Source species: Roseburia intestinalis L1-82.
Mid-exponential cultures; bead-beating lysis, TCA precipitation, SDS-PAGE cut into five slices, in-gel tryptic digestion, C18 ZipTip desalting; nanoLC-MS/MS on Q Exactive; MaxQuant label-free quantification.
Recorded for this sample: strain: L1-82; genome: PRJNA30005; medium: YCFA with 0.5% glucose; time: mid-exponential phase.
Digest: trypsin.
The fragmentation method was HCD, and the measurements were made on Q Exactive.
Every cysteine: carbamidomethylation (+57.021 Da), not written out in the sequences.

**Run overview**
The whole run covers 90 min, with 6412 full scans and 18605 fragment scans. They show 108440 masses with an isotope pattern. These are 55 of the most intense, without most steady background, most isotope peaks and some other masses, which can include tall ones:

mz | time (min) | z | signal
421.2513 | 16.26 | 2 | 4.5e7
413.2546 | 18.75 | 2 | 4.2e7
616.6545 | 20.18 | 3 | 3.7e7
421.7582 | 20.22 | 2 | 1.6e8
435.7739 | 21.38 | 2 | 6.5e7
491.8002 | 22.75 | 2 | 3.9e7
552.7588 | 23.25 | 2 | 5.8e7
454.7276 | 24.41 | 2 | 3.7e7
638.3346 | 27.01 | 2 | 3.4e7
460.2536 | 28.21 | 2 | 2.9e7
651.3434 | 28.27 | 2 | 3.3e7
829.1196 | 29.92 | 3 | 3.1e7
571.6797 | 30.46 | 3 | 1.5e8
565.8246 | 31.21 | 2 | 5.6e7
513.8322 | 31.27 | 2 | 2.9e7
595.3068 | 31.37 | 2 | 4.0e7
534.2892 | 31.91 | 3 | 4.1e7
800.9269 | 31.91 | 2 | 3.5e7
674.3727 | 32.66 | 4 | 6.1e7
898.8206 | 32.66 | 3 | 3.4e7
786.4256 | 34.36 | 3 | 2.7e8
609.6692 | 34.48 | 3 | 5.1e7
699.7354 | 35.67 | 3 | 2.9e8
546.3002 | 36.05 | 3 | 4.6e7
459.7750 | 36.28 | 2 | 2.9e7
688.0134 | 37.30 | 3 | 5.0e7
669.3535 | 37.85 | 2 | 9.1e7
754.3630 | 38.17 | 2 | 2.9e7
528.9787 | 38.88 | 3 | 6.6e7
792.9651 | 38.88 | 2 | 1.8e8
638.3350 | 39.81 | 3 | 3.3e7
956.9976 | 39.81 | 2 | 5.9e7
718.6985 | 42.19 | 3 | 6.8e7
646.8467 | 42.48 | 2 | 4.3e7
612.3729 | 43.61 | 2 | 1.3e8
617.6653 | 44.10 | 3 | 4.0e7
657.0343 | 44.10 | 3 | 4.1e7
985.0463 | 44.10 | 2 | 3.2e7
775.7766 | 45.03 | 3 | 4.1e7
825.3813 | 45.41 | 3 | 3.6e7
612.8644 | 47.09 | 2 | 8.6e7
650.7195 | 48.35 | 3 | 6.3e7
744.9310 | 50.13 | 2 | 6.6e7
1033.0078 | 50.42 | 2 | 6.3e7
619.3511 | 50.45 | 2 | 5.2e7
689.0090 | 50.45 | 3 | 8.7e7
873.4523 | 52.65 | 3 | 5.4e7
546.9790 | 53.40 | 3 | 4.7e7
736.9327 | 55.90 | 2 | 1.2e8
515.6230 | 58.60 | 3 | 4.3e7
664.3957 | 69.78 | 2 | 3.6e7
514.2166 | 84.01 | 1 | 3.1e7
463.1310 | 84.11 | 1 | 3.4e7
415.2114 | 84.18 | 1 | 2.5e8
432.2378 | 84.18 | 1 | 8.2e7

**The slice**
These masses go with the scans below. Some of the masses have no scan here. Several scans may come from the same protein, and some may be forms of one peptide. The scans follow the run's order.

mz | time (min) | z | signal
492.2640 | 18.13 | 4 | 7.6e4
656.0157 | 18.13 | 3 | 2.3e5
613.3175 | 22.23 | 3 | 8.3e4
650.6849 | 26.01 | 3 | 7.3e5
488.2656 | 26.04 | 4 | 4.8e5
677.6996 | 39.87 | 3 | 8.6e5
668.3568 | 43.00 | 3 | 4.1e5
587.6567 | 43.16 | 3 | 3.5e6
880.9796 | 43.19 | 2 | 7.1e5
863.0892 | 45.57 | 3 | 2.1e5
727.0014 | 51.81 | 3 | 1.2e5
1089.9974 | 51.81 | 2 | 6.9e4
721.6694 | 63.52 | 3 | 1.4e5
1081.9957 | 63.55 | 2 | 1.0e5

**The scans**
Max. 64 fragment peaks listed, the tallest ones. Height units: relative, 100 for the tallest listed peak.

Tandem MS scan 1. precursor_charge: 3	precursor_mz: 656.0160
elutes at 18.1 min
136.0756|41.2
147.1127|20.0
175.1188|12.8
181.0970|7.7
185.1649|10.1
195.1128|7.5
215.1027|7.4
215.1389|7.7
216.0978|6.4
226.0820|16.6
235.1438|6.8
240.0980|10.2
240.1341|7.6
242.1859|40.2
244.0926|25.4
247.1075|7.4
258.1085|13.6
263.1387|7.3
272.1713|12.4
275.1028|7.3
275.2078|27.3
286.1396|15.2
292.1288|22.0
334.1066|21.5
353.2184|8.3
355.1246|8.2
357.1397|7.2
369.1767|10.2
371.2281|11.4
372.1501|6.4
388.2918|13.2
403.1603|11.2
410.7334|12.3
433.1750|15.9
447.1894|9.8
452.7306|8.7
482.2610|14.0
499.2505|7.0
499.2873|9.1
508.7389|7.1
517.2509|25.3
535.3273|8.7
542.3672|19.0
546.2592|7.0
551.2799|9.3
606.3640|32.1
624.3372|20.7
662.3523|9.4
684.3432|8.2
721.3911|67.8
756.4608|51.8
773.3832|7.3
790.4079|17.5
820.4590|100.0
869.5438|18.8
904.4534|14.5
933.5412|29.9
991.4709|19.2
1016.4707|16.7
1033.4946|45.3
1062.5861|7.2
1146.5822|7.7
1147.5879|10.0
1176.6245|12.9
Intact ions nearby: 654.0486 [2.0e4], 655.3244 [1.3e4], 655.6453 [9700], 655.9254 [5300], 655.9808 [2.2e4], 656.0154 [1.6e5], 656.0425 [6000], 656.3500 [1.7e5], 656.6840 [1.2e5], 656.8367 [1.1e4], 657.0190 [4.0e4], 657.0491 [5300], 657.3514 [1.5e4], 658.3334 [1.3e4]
Ion assignments: imm(Y) at 136.0756, y1 at 147.1127, internal VD at 215.1027, internal NE-CO at 216.0978, internal NE-H2O at 226.0820, internal EQ-H2O at 240.0980, b2 at 242.1859, internal NE at 244.0926, internal EQ at 258.1085, y2 at 275.2078, internal VDA at 286.1396, internal QY at 292.1288, internal DAM[+15.9949] at 334.1066, b3-H2O at 353.2184, b3 at 371.2281, internal QNE at 372.1501, y3 at 388.2918, y7++ at 410.7334, internal VDAM[+15.9949] at 433.1750, internal DAM[+15.9949]I at 447.1894, b7++ at 452.7306, b4-NH3 at 482.2610, b4 at 499.2873, b8-NH3++ at 508.7389, b8++ at 517.2509, y4 at 535.3273, y5-CH4SO at 542.3672, y5 at 606.3640, b5 at 662.3523, y6 at 721.3911, y7-CH4SO at 756.4608, b6-NH3 at 773.3832, b6 at 790.4079, y7 at 820.4590, y8-CH4SO at 869.5438, b7 at 904.4534, y8 at 933.5412, b8-NH3 at 1016.4707, b8 at 1033.4946, y9 at 1062.5861, b9 at 1146.5822, b9 isotope at 1147.5879, y10 at 1176.6245
Assignment: LKEQYQNEIVDAM[+15.9949]IKK (very strong)

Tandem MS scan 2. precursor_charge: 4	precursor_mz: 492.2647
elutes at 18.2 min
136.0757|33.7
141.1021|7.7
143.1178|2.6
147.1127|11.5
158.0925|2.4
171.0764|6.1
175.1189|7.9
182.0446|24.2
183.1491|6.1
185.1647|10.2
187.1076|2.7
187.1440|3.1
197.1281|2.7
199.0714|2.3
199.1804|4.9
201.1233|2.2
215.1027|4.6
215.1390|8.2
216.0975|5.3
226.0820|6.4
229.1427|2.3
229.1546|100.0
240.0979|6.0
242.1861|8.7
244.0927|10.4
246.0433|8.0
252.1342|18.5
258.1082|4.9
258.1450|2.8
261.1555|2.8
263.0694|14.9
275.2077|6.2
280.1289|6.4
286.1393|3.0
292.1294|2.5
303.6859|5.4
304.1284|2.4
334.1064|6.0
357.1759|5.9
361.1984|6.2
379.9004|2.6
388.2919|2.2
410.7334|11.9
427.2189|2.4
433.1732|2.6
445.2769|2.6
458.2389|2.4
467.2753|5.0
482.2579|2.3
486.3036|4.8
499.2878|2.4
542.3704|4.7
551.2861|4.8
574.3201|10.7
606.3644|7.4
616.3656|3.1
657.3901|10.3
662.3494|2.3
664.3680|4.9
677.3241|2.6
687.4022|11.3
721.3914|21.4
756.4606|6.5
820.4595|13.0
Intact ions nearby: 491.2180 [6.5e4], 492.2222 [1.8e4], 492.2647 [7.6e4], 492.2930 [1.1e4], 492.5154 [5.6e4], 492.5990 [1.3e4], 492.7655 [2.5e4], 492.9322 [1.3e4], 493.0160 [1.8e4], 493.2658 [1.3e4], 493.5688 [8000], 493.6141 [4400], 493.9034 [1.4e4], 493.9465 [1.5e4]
The same neutral mass as scan 1, in a different charge state and at about the same time. Recurring here: that scan's b5, y1, y2, y3, y5, y6, y7 and y7++.
Ion assignments: imm(Y) at 136.0757, y1 at 147.1127, b2 at 242.1861, y2 at 275.2077, internal VDA at 286.1393, y5++ at 303.6859, internal DAM[+15.9949] at 334.1064, internal NEI at 357.1759, y6++ at 361.1984, y3 at 388.2919, y7++ at 410.7334, internal VDAM[+15.9949] at 433.1732, y8++ at 467.2753, b4-NH3 at 482.2579, b4 at 499.2878, y5 at 606.3644, y6-CH4SO at 657.3901, b5 at 662.3494, y6 at 721.3914, y7-CH4SO at 756.4606, y7 at 820.4595
Assignment: LKEQYQNEIVDAM[+15.9949]IKK (very strong)

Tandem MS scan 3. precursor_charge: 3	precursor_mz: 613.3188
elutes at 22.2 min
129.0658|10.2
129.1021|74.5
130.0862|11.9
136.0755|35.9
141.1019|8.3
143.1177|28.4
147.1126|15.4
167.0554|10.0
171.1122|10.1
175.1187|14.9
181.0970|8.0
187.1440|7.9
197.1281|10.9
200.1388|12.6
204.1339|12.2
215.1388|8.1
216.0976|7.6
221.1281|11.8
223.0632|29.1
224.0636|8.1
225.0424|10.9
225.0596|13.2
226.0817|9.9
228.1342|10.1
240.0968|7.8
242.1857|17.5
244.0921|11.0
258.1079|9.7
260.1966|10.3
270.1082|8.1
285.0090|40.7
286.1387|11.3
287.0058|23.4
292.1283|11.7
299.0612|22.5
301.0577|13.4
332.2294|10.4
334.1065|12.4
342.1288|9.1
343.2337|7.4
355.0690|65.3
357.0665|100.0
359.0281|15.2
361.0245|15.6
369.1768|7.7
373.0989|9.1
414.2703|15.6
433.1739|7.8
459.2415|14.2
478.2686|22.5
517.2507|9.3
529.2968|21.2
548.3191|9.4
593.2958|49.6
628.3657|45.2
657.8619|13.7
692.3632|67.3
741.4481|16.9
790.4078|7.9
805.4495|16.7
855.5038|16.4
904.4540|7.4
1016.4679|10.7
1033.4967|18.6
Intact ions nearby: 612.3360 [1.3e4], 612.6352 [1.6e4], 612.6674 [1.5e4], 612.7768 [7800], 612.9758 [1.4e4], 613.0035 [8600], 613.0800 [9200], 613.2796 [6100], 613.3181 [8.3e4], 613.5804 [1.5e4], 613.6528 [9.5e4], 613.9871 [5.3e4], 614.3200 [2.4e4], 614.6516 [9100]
Against scan 1, the neutral mass is about 128.09 Da lighter. The peaks in common include scan 1's b2, b6, b7, b8, b8++ and y1. Shifted by that mass: scan 1's y3 to 260.1966 (y2 here), y5 to 478.2686 (y4 here), y6 to 593.2958 (y5 here), y7 to 692.3632 (y6 here), y8 to 805.4495 (y7 here).
Ion assignments: y1-H2O at 129.1021, y1-NH3 at 130.0862, imm(Y) at 136.0755, y1 at 147.1126, b2 at 242.1857, y2 at 260.1966, internal VDA at 286.1387, internal DAM[+15.9949] at 334.1065, a3 at 343.2337, y4-CH4SO at 414.2703, internal VDAM[+15.9949] at 433.1739, y4 at 478.2686, b8++ at 517.2507, y5-CH4SO at 529.2968, y5 at 593.2958, y6-CH4SO at 628.3657, y6 at 692.3632, y7-CH4SO at 741.4481, b6 at 790.4078, y7 at 805.4495, b7 at 904.4540, b8-NH3 at 1016.4679, b8 at 1033.4967
Assignment: LKEQYQNEIVDAM[+15.9949]IK (very strong)

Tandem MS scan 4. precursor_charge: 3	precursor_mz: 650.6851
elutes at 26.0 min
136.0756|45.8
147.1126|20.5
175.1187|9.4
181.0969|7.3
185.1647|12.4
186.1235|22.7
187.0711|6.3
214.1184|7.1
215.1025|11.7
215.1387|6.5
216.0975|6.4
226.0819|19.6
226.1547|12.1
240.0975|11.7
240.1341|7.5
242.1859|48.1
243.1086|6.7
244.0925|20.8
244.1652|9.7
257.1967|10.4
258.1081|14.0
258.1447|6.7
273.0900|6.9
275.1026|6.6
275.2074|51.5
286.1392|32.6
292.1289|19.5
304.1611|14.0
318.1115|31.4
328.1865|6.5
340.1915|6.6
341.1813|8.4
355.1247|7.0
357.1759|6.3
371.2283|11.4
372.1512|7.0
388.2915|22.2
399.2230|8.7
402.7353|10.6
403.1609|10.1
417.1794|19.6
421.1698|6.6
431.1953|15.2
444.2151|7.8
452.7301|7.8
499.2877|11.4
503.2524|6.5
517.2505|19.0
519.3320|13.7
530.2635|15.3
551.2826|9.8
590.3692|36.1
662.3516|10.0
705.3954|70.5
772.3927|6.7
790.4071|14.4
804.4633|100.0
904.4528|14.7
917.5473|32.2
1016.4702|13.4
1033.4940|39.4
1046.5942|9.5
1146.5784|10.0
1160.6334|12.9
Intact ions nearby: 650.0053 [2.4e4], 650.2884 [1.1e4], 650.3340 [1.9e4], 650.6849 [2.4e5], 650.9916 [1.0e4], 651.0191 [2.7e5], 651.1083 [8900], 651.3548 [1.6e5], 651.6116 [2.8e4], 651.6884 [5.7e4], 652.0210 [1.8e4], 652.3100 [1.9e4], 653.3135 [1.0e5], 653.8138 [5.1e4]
Against scan 1, this peptide measures about 15.99 Da lighter. Shared peaks include that scan's b7, b7++, b8, b8++, b9, y1, y2 and y3. Moved by the same mass, divided by the ion's charge: scan 1's y4 to 519.3320, y5 to 590.3692, y6 to 705.3954, y7 to 804.4633, y7++ to 402.7353.
Ion assignments: imm(Y) at 136.0756, y1 at 147.1126, internal DA at 187.0711, internal VD at 215.1025, internal NE-CO at 216.0975, internal NE-H2O at 226.0819, internal EQ-H2O at 240.0975, internal KE-H2O at 240.1341, b2 at 242.1859, internal QN at 243.1086, internal NE at 244.0925, y2-H2O at 257.1967, internal EQ at 258.1081, internal KE at 258.1447, y2 at 275.2074, internal VDA at 286.1392, internal QY at 292.1289, internal DAM at 318.1115, internal IVD at 328.1865, internal NEI at 357.1759, b3 at 371.2283, internal QNE at 372.1512, y3 at 388.2915, internal IVDA at 399.2230, y7++ at 402.7353, internal EQY-H2O at 403.1609, internal VDAM at 417.1794, internal EQY at 421.1698, internal DAMI at 431.1953, b7-NH3++ at 444.2151, b7++ at 452.7301, b4 at 499.2877, b8++ at 517.2505, y4 at 519.3320, y5 at 590.3692, b5 at 662.3516, y6 at 705.3954, b6-H2O at 772.3927, b6 at 790.4071, y7 at 804.4633, b7 at 904.4528, y8 at 917.5473, b8-NH3 at 1016.4702, b8 at 1033.4940, y9 at 1046.5942, b9 at 1146.5784, y10 at 1160.6334
Assignment: LKEQYQNEIVDAMIKK (very strong)

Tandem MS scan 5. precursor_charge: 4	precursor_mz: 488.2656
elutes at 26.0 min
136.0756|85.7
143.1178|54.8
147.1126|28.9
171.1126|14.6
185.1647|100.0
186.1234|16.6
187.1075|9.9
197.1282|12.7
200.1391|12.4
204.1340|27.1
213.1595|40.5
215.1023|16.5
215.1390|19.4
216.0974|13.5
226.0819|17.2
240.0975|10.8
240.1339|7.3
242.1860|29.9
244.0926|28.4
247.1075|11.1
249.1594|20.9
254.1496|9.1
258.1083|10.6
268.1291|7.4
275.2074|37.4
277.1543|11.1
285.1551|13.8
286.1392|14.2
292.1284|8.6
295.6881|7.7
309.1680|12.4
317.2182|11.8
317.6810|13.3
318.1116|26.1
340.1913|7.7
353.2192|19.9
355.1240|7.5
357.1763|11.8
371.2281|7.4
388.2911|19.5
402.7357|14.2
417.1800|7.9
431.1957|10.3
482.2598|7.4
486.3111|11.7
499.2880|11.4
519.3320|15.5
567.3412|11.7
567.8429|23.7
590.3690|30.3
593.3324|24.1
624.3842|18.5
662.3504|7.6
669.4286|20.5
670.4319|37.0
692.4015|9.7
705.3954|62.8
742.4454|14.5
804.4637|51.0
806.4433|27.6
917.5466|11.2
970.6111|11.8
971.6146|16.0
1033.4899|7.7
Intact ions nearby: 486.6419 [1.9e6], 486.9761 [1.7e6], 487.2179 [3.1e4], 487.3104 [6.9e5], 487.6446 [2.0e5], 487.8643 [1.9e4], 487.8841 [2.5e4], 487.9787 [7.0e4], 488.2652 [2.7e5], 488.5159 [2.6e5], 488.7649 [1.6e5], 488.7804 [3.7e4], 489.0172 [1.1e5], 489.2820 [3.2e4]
Same neutral mass as scan 4, in a different charge state and at about the same time. Recurring here: that scan's y2, y3, y4, y5, y6, y7, y7++ and y8.
Ion assignments: imm(Y) at 136.0756, y1 at 147.1126, b2 at 242.1860, y2 at 275.2074, internal VDA at 286.1392, y5++ at 295.6881, internal DAM at 318.1116, b3-H2O at 353.2192, internal NEI at 357.1763, b3 at 371.2281, y3 at 388.2911, y7++ at 402.7357, internal VDAM at 417.1800, internal DAMI at 431.1957, b4-NH3 at 482.2598, b4 at 499.2880, y4 at 519.3320, y5 at 590.3690, b5 at 662.3504, y6 at 705.3954, y7 at 804.4637, y8 at 917.5466, b8 at 1033.4899
Assignment: LKEQYQNEIVDAMIKK (very strong)
Likely co-fragmented peptide: GINVSM[+15.9949]VLK [z=2] - b2 at 171.1126, b3 at 285.1551, y5 at 593.3324, y6 at 692.4015, y7 at 806.4433

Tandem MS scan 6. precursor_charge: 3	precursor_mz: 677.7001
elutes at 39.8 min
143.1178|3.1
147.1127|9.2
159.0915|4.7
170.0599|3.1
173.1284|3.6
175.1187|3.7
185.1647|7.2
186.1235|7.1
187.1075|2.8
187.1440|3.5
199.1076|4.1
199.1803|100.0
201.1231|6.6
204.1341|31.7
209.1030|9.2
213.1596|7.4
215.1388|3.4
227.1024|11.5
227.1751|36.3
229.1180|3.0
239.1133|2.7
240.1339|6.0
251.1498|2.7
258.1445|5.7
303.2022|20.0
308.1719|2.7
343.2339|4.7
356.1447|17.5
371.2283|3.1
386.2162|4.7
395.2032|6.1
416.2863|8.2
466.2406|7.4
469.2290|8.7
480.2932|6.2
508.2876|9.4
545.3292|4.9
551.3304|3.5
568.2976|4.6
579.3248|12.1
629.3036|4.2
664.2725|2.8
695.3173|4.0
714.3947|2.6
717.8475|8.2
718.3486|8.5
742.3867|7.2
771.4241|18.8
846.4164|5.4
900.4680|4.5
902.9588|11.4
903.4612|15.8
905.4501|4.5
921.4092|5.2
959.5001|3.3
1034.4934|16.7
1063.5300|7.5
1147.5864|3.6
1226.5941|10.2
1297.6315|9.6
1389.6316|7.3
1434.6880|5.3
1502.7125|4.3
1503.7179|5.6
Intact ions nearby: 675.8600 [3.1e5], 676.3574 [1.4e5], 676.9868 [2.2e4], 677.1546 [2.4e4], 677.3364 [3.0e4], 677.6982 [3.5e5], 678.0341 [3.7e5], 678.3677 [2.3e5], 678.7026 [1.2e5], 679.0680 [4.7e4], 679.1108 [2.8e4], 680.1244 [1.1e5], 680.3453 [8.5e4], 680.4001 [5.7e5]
Ion assignments: y1 at 147.1127, internal LS-CO at 173.1284, internal LV-CO at 185.1647, y2-H2O at 186.1235, y2-NH3 at 187.1075, internal EP-CO at 199.1076, a2 at 199.1803, internal LS at 201.1231, y2 at 204.1341, internal HA at 209.1030, internal LV at 213.1596, internal EP at 227.1024, b2 at 227.1751, internal LSG-H2O at 240.1339, internal IH at 251.1498, internal LSG at 258.1445, y3 at 303.2022, internal GIH at 308.1719, internal EPE at 356.1447, internal ILSG at 371.2283, y7++ at 386.2162, internal SGIH at 395.2032, y4 at 416.2863, internal PEEL at 469.2290, y5 at 545.3292, internal PEELV at 568.2976, y12++ at 717.8475, y12++ isotope at 718.3486, y7 at 771.4241, y15++ at 846.4164, y8 at 900.4680, y16++ at 902.9588, y16++ isotope at 903.4612, y17++ at 959.5001, y9 at 1063.5300, y10 at 1226.5941, y11 at 1297.6315, y12 at 1434.6880
Assignment: IILSGIHAYYEPEELVGK (very strong)

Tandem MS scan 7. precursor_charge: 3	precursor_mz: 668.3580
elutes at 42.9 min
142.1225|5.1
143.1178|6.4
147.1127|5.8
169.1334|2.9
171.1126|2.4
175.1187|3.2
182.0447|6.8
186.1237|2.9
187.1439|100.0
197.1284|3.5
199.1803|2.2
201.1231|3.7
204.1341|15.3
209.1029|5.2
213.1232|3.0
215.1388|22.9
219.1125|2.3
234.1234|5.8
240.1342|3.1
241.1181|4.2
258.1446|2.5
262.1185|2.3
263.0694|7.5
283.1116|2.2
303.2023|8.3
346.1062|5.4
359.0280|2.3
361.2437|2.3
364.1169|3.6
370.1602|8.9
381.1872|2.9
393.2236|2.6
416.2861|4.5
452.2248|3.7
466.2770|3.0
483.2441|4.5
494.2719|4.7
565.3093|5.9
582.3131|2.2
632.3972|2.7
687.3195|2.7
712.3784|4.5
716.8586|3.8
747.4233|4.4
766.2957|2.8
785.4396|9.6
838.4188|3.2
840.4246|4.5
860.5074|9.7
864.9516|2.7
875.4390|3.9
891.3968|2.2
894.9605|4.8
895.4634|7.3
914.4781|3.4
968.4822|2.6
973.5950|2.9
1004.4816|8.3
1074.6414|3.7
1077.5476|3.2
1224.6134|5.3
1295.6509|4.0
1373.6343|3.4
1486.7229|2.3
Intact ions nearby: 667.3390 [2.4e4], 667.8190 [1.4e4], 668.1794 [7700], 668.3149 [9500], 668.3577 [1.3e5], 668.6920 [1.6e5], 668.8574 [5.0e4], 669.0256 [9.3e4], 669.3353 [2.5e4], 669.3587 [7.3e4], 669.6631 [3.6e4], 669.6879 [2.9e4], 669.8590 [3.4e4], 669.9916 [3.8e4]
Ion assignments: y1 at 147.1127, y2-H2O at 186.1237, a2 at 187.1439, b2-H2O at 197.1284, internal LS at 201.1231, y2 at 204.1341, internal HA at 209.1029, internal PE[+14.0157]-CO at 213.1232, b2 at 215.1388, internal AF at 219.1125, internal LSG-H2O at 240.1342, internal PE[+14.0157] at 241.1181, internal LSG at 258.1446, y3 at 303.2023, internal EPE[+14.0157] at 370.1602, internal SGVH at 381.1872, y7++ at 393.2236, y4 at 416.2861, internal PE[+14.0157]EL at 483.2441, internal PE[+14.0157]ELV at 582.3131, y12++ at 716.8586, y7 at 785.4396, y15++ at 838.4188, y16++ at 894.9605, y16++ isotope at 895.4634, y8 at 914.4781, y9 at 1077.5476, y10 at 1224.6134, y11 at 1295.6509
Assignment: TILSGVHAFYEPE[+14.0157]ELVGK (weak) or TILSGVHAFYEPEE[+14.0157]LVGK (weak)

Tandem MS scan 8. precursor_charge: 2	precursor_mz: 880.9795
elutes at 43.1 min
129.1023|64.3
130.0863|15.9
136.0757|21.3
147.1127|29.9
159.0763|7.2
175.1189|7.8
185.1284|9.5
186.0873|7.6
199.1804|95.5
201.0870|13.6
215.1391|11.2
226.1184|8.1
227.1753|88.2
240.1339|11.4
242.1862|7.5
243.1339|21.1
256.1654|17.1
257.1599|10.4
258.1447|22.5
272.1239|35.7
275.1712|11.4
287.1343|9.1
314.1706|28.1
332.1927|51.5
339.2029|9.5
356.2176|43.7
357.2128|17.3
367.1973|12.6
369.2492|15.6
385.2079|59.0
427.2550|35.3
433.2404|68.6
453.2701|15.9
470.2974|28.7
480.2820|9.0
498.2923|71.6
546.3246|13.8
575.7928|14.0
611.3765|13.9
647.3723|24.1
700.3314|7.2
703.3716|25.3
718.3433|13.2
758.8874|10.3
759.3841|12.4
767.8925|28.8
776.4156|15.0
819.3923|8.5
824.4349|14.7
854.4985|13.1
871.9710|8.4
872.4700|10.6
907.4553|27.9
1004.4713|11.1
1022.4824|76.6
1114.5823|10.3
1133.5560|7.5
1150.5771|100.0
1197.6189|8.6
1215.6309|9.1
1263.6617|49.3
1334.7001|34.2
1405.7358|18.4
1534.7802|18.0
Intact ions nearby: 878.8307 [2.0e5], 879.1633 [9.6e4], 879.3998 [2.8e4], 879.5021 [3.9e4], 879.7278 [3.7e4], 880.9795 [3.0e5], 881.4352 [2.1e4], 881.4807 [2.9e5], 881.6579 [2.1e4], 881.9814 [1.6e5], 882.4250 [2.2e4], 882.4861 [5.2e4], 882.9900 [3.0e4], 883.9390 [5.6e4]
Ion assignments: y1-H2O at 129.1023, y1-NH3 at 130.0863, y1 at 147.1127, internal TG at 159.0763, internal AI at 185.1284, internal GQ at 186.0873, a2 at 199.1804, internal EA at 201.0870, internal TI at 215.1391, b2 at 227.1753, internal IK at 242.1862, internal LE at 243.1339, internal AAI at 256.1654, y2-H2O at 257.1599, y2-NH3 at 258.1447, internal EAA at 272.1239, y2 at 275.1712, internal TGQ at 287.1343, internal LEA at 314.1706, y3 at 332.1927, b3 at 356.2176, internal IKD at 357.2128, internal LEAA at 385.2079, b4 at 427.2550, y4 at 433.2404, a5 at 470.2974, b5-H2O at 480.2820, b5 at 498.2923, y5 at 546.3246, y10++ at 575.7928, b6 at 611.3765, y6 at 647.3723, y13++ at 703.3716, y14-H2O++ at 758.8874, y7-NH3 at 759.3841, y14++ at 767.8925, y7 at 776.4156, y15++ at 824.4349, b8 at 854.4985, parent-H2O++ at 871.9710, parent-NH3++ at 872.4700, y8 at 907.4553, y9-H2O at 1004.4713, y9 at 1022.4824, b10 at 1114.5823, y10-NH3 at 1133.5560, y10 at 1150.5771, b11-H2O at 1197.6189, b11 at 1215.6309, y11 at 1263.6617, y12 at 1334.7001, y13 at 1405.7358, y14 at 1534.7802
Assignment: LLEAAIKDMETITGQK (very strong)

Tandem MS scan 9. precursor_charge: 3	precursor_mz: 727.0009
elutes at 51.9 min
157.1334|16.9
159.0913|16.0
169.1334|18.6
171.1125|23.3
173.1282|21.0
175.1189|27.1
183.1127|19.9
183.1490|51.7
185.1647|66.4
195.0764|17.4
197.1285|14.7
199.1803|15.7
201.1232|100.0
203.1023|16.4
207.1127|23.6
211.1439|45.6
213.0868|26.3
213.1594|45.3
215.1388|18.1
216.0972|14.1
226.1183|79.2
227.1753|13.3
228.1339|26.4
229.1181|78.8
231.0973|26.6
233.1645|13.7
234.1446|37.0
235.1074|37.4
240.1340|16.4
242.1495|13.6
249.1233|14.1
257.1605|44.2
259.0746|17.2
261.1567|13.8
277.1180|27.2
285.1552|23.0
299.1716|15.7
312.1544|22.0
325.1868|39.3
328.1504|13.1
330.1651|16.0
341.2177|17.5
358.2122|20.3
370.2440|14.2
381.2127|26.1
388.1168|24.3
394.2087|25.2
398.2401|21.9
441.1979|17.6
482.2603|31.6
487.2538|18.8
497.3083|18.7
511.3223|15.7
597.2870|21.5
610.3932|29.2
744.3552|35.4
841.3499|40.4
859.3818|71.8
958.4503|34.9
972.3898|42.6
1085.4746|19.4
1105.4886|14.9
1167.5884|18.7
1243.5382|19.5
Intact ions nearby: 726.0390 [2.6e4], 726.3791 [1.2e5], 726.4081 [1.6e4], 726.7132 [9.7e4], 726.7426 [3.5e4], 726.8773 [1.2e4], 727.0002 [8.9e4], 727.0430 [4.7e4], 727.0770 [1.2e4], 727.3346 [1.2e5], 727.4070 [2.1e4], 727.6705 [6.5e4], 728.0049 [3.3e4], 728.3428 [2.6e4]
Ion assignments: a2 at 201.1232, b2 at 229.1181, y2 at 234.1446, b3-H2O at 312.1544, internal TEP at 328.1504, b3 at 330.1651, internal PLF at 358.2122, y3 at 381.2127, b4-H2O at 441.1979, y4 at 482.2603, internal EPLF at 487.2538, y5 at 597.2870, y6 at 744.3552, y7 at 859.3818, y8 at 958.4503, y9 at 1105.4886
Assignment: VETEPLFEEM[+15.9949]VDFDTFSK (very strong)

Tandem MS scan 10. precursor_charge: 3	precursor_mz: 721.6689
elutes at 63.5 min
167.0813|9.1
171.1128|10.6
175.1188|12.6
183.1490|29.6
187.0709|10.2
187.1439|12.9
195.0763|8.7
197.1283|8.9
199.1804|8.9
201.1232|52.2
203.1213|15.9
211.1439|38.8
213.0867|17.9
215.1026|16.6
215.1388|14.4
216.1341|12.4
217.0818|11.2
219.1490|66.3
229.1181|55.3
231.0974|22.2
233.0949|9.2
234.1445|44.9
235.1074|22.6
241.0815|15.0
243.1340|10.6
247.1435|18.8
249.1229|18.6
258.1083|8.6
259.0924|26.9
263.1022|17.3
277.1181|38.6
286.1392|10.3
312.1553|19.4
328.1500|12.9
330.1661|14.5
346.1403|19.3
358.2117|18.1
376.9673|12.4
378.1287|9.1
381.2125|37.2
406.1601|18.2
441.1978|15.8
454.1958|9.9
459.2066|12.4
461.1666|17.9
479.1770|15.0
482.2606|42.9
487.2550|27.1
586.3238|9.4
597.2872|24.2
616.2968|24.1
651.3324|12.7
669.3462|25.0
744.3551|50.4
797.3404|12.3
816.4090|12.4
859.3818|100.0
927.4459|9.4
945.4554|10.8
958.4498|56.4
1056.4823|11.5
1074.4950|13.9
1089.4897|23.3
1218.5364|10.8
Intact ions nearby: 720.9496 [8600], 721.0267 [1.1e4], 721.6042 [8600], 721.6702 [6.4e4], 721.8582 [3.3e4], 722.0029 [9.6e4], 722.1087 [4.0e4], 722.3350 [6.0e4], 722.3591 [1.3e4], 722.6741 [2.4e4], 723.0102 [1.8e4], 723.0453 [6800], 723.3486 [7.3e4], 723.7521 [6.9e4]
Compared with scan 9, this peptide measures about 16.00 Da lighter. Recurring here: scan 9's b3, y2, y3, y4, y5, y6, y7 and y8. Moved by the same mass: that scan's y9 to 1089.4897.
Ion assignments: internal PL-CO at 183.1490, a2 at 201.1232, internal PL at 211.1439, internal ET-H2O at 213.0867, internal VD at 215.1026, y2-H2O at 216.1341, internal DT at 217.0818, b2 at 229.1181, internal ET at 231.0974, y2 at 234.1445, internal FS at 235.1074, internal EE-H2O at 241.0815, internal TF at 249.1229, internal EE at 259.0924, internal DF at 263.1022, internal FE at 277.1181, b3-H2O at 312.1553, internal TEP at 328.1500, b3 at 330.1661, internal MVD at 346.1403, internal PLF at 358.2117, internal DFD at 378.1287, y3 at 381.2125, internal FEE at 406.1601, b4-H2O at 441.1978, b4 at 459.2066, internal DFDT at 479.1770, y4 at 482.2606, internal EPLF at 487.2550, y5 at 597.2872, internal PLFEE at 616.2968, b6-H2O at 651.3324, b6 at 669.3462, y6 at 744.3551, b7 at 816.4090, y7 at 859.3818, b8-H2O at 927.4459, b8 at 945.4554, y8 at 958.4498, b9-H2O at 1056.4823, b9 at 1074.4950, y9 at 1089.4897, y10 at 1218.5364
Assignment: VETEPLFEEMVDFDTFSK (very strong)

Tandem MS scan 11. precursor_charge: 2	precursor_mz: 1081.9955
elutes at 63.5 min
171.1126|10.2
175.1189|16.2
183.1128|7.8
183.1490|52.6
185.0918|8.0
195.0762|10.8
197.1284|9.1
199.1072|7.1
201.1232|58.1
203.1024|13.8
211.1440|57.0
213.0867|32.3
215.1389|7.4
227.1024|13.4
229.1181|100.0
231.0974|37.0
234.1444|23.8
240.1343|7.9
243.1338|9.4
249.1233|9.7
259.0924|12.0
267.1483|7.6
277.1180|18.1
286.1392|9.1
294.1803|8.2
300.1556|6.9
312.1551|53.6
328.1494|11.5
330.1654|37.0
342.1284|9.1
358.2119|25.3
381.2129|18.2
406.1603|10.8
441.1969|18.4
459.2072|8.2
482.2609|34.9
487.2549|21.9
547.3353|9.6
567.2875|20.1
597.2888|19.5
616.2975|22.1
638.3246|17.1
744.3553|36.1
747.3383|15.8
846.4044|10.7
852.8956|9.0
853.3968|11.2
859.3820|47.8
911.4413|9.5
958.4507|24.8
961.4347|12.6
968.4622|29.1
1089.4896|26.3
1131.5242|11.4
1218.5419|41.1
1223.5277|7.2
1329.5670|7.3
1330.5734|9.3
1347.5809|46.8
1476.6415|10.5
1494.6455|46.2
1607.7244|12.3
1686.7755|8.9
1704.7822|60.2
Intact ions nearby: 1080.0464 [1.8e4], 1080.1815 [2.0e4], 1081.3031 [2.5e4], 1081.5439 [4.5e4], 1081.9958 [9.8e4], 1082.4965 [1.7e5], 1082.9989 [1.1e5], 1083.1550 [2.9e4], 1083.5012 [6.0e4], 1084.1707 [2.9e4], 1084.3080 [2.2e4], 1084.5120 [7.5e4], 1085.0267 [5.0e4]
Same neutral mass as scan 10, in a different charge state and at about the same time. The peaks in common include scan 10's y3, y4, y5, y6, y7, y8, y9 and y10.
Ion assignments: internal PL-CO at 183.1490, internal EP-CO at 199.1072, a2 at 201.1232, internal ET-CO at 203.1024, internal PL at 211.1440, internal ET-H2O at 213.0867, internal EP at 227.1024, b2 at 229.1181, internal ET at 231.0974, y2 at 234.1444, internal TF at 249.1233, internal EE at 259.0924, internal FE at 277.1180, b3-H2O at 312.1551, internal TEP at 328.1494, b3 at 330.1654, internal PLF at 358.2119, y3 at 381.2129, internal FEE at 406.1603, b4-H2O at 441.1969, b4 at 459.2072, y4 at 482.2609, internal EPLF at 487.2549, y5 at 597.2888, internal PLFEE at 616.2975, y6 at 744.3553, internal PLFEEM at 747.3383, y14++ at 852.8956, y14++ isotope at 853.3968, y7 at 859.3820, y8 at 958.4507, y9 at 1089.4896, y10 at 1218.5419, y11-H2O at 1329.5670, y11-H2O isotope at 1330.5734, y11 at 1347.5809, y12-H2O at 1476.6415, y12 at 1494.6455, y13 at 1607.7244, y14-H2O at 1686.7755, y14 at 1704.7822
Assignment: VETEPLFEEMVDFDTFSK (very strong)

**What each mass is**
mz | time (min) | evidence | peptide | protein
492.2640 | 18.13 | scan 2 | LKEQYQNEIVDAM[+15.9949]IKK | rplE
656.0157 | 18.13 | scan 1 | LKEQYQNEIVDAM[+15.9949]IKK | rplE
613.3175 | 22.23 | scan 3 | LKEQYQNEIVDAM[+15.9949]IK | rplE
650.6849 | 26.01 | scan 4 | LKEQYQNEIVDAMIKK | rplE
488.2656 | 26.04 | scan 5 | LKEQYQNEIVDAMIKK | rplE
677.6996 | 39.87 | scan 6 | IILSGIHAYYEPEELVGK | Putative methionine--tRNA ligase, beta subunit (C7GDD4)
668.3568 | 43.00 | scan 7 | TILSGVHAFYEPE[+14.0157]ELVGK (site uncertain) | a variant or close relative of Putative methionine--tRNA ligase, beta subunit (C7GDD4)
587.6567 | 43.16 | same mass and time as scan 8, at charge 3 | LLEAAIKDMETITGQK | rplE
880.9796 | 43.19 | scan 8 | LLEAAIKDMETITGQK | rplE
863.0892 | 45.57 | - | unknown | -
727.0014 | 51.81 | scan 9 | VETEPLFEEM[+15.9949]VDFDTFSK | Putative methionine--tRNA ligase, beta subunit (C7GDD4)
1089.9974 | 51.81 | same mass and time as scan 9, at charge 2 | VETEPLFEEM[+15.9949]VDFDTFSK | Putative methionine--tRNA ligase, beta subunit (C7GDD4)
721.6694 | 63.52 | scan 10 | VETEPLFEEMVDFDTFSK | Putative methionine--tRNA ligase, beta subunit (C7GDD4)
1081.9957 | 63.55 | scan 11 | VETEPLFEEMVDFDTFSK | Putative methionine--tRNA ligase, beta subunit (C7GDD4)

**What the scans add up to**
- Scans 1, 2, 3, 4, 5 and 8: 3 peptides of Large ribosomal subunit protein uL5 (rplE, C7GCZ3). These scans cover residues 4-19 and 49-64 of its 179 residues.
- Scans 6, 7, 9, 10 and 11: 3 peptides of Putative methionine--tRNA ligase, beta subunit (ROSINTL182_07935, C7GDD4) or of its close relatives.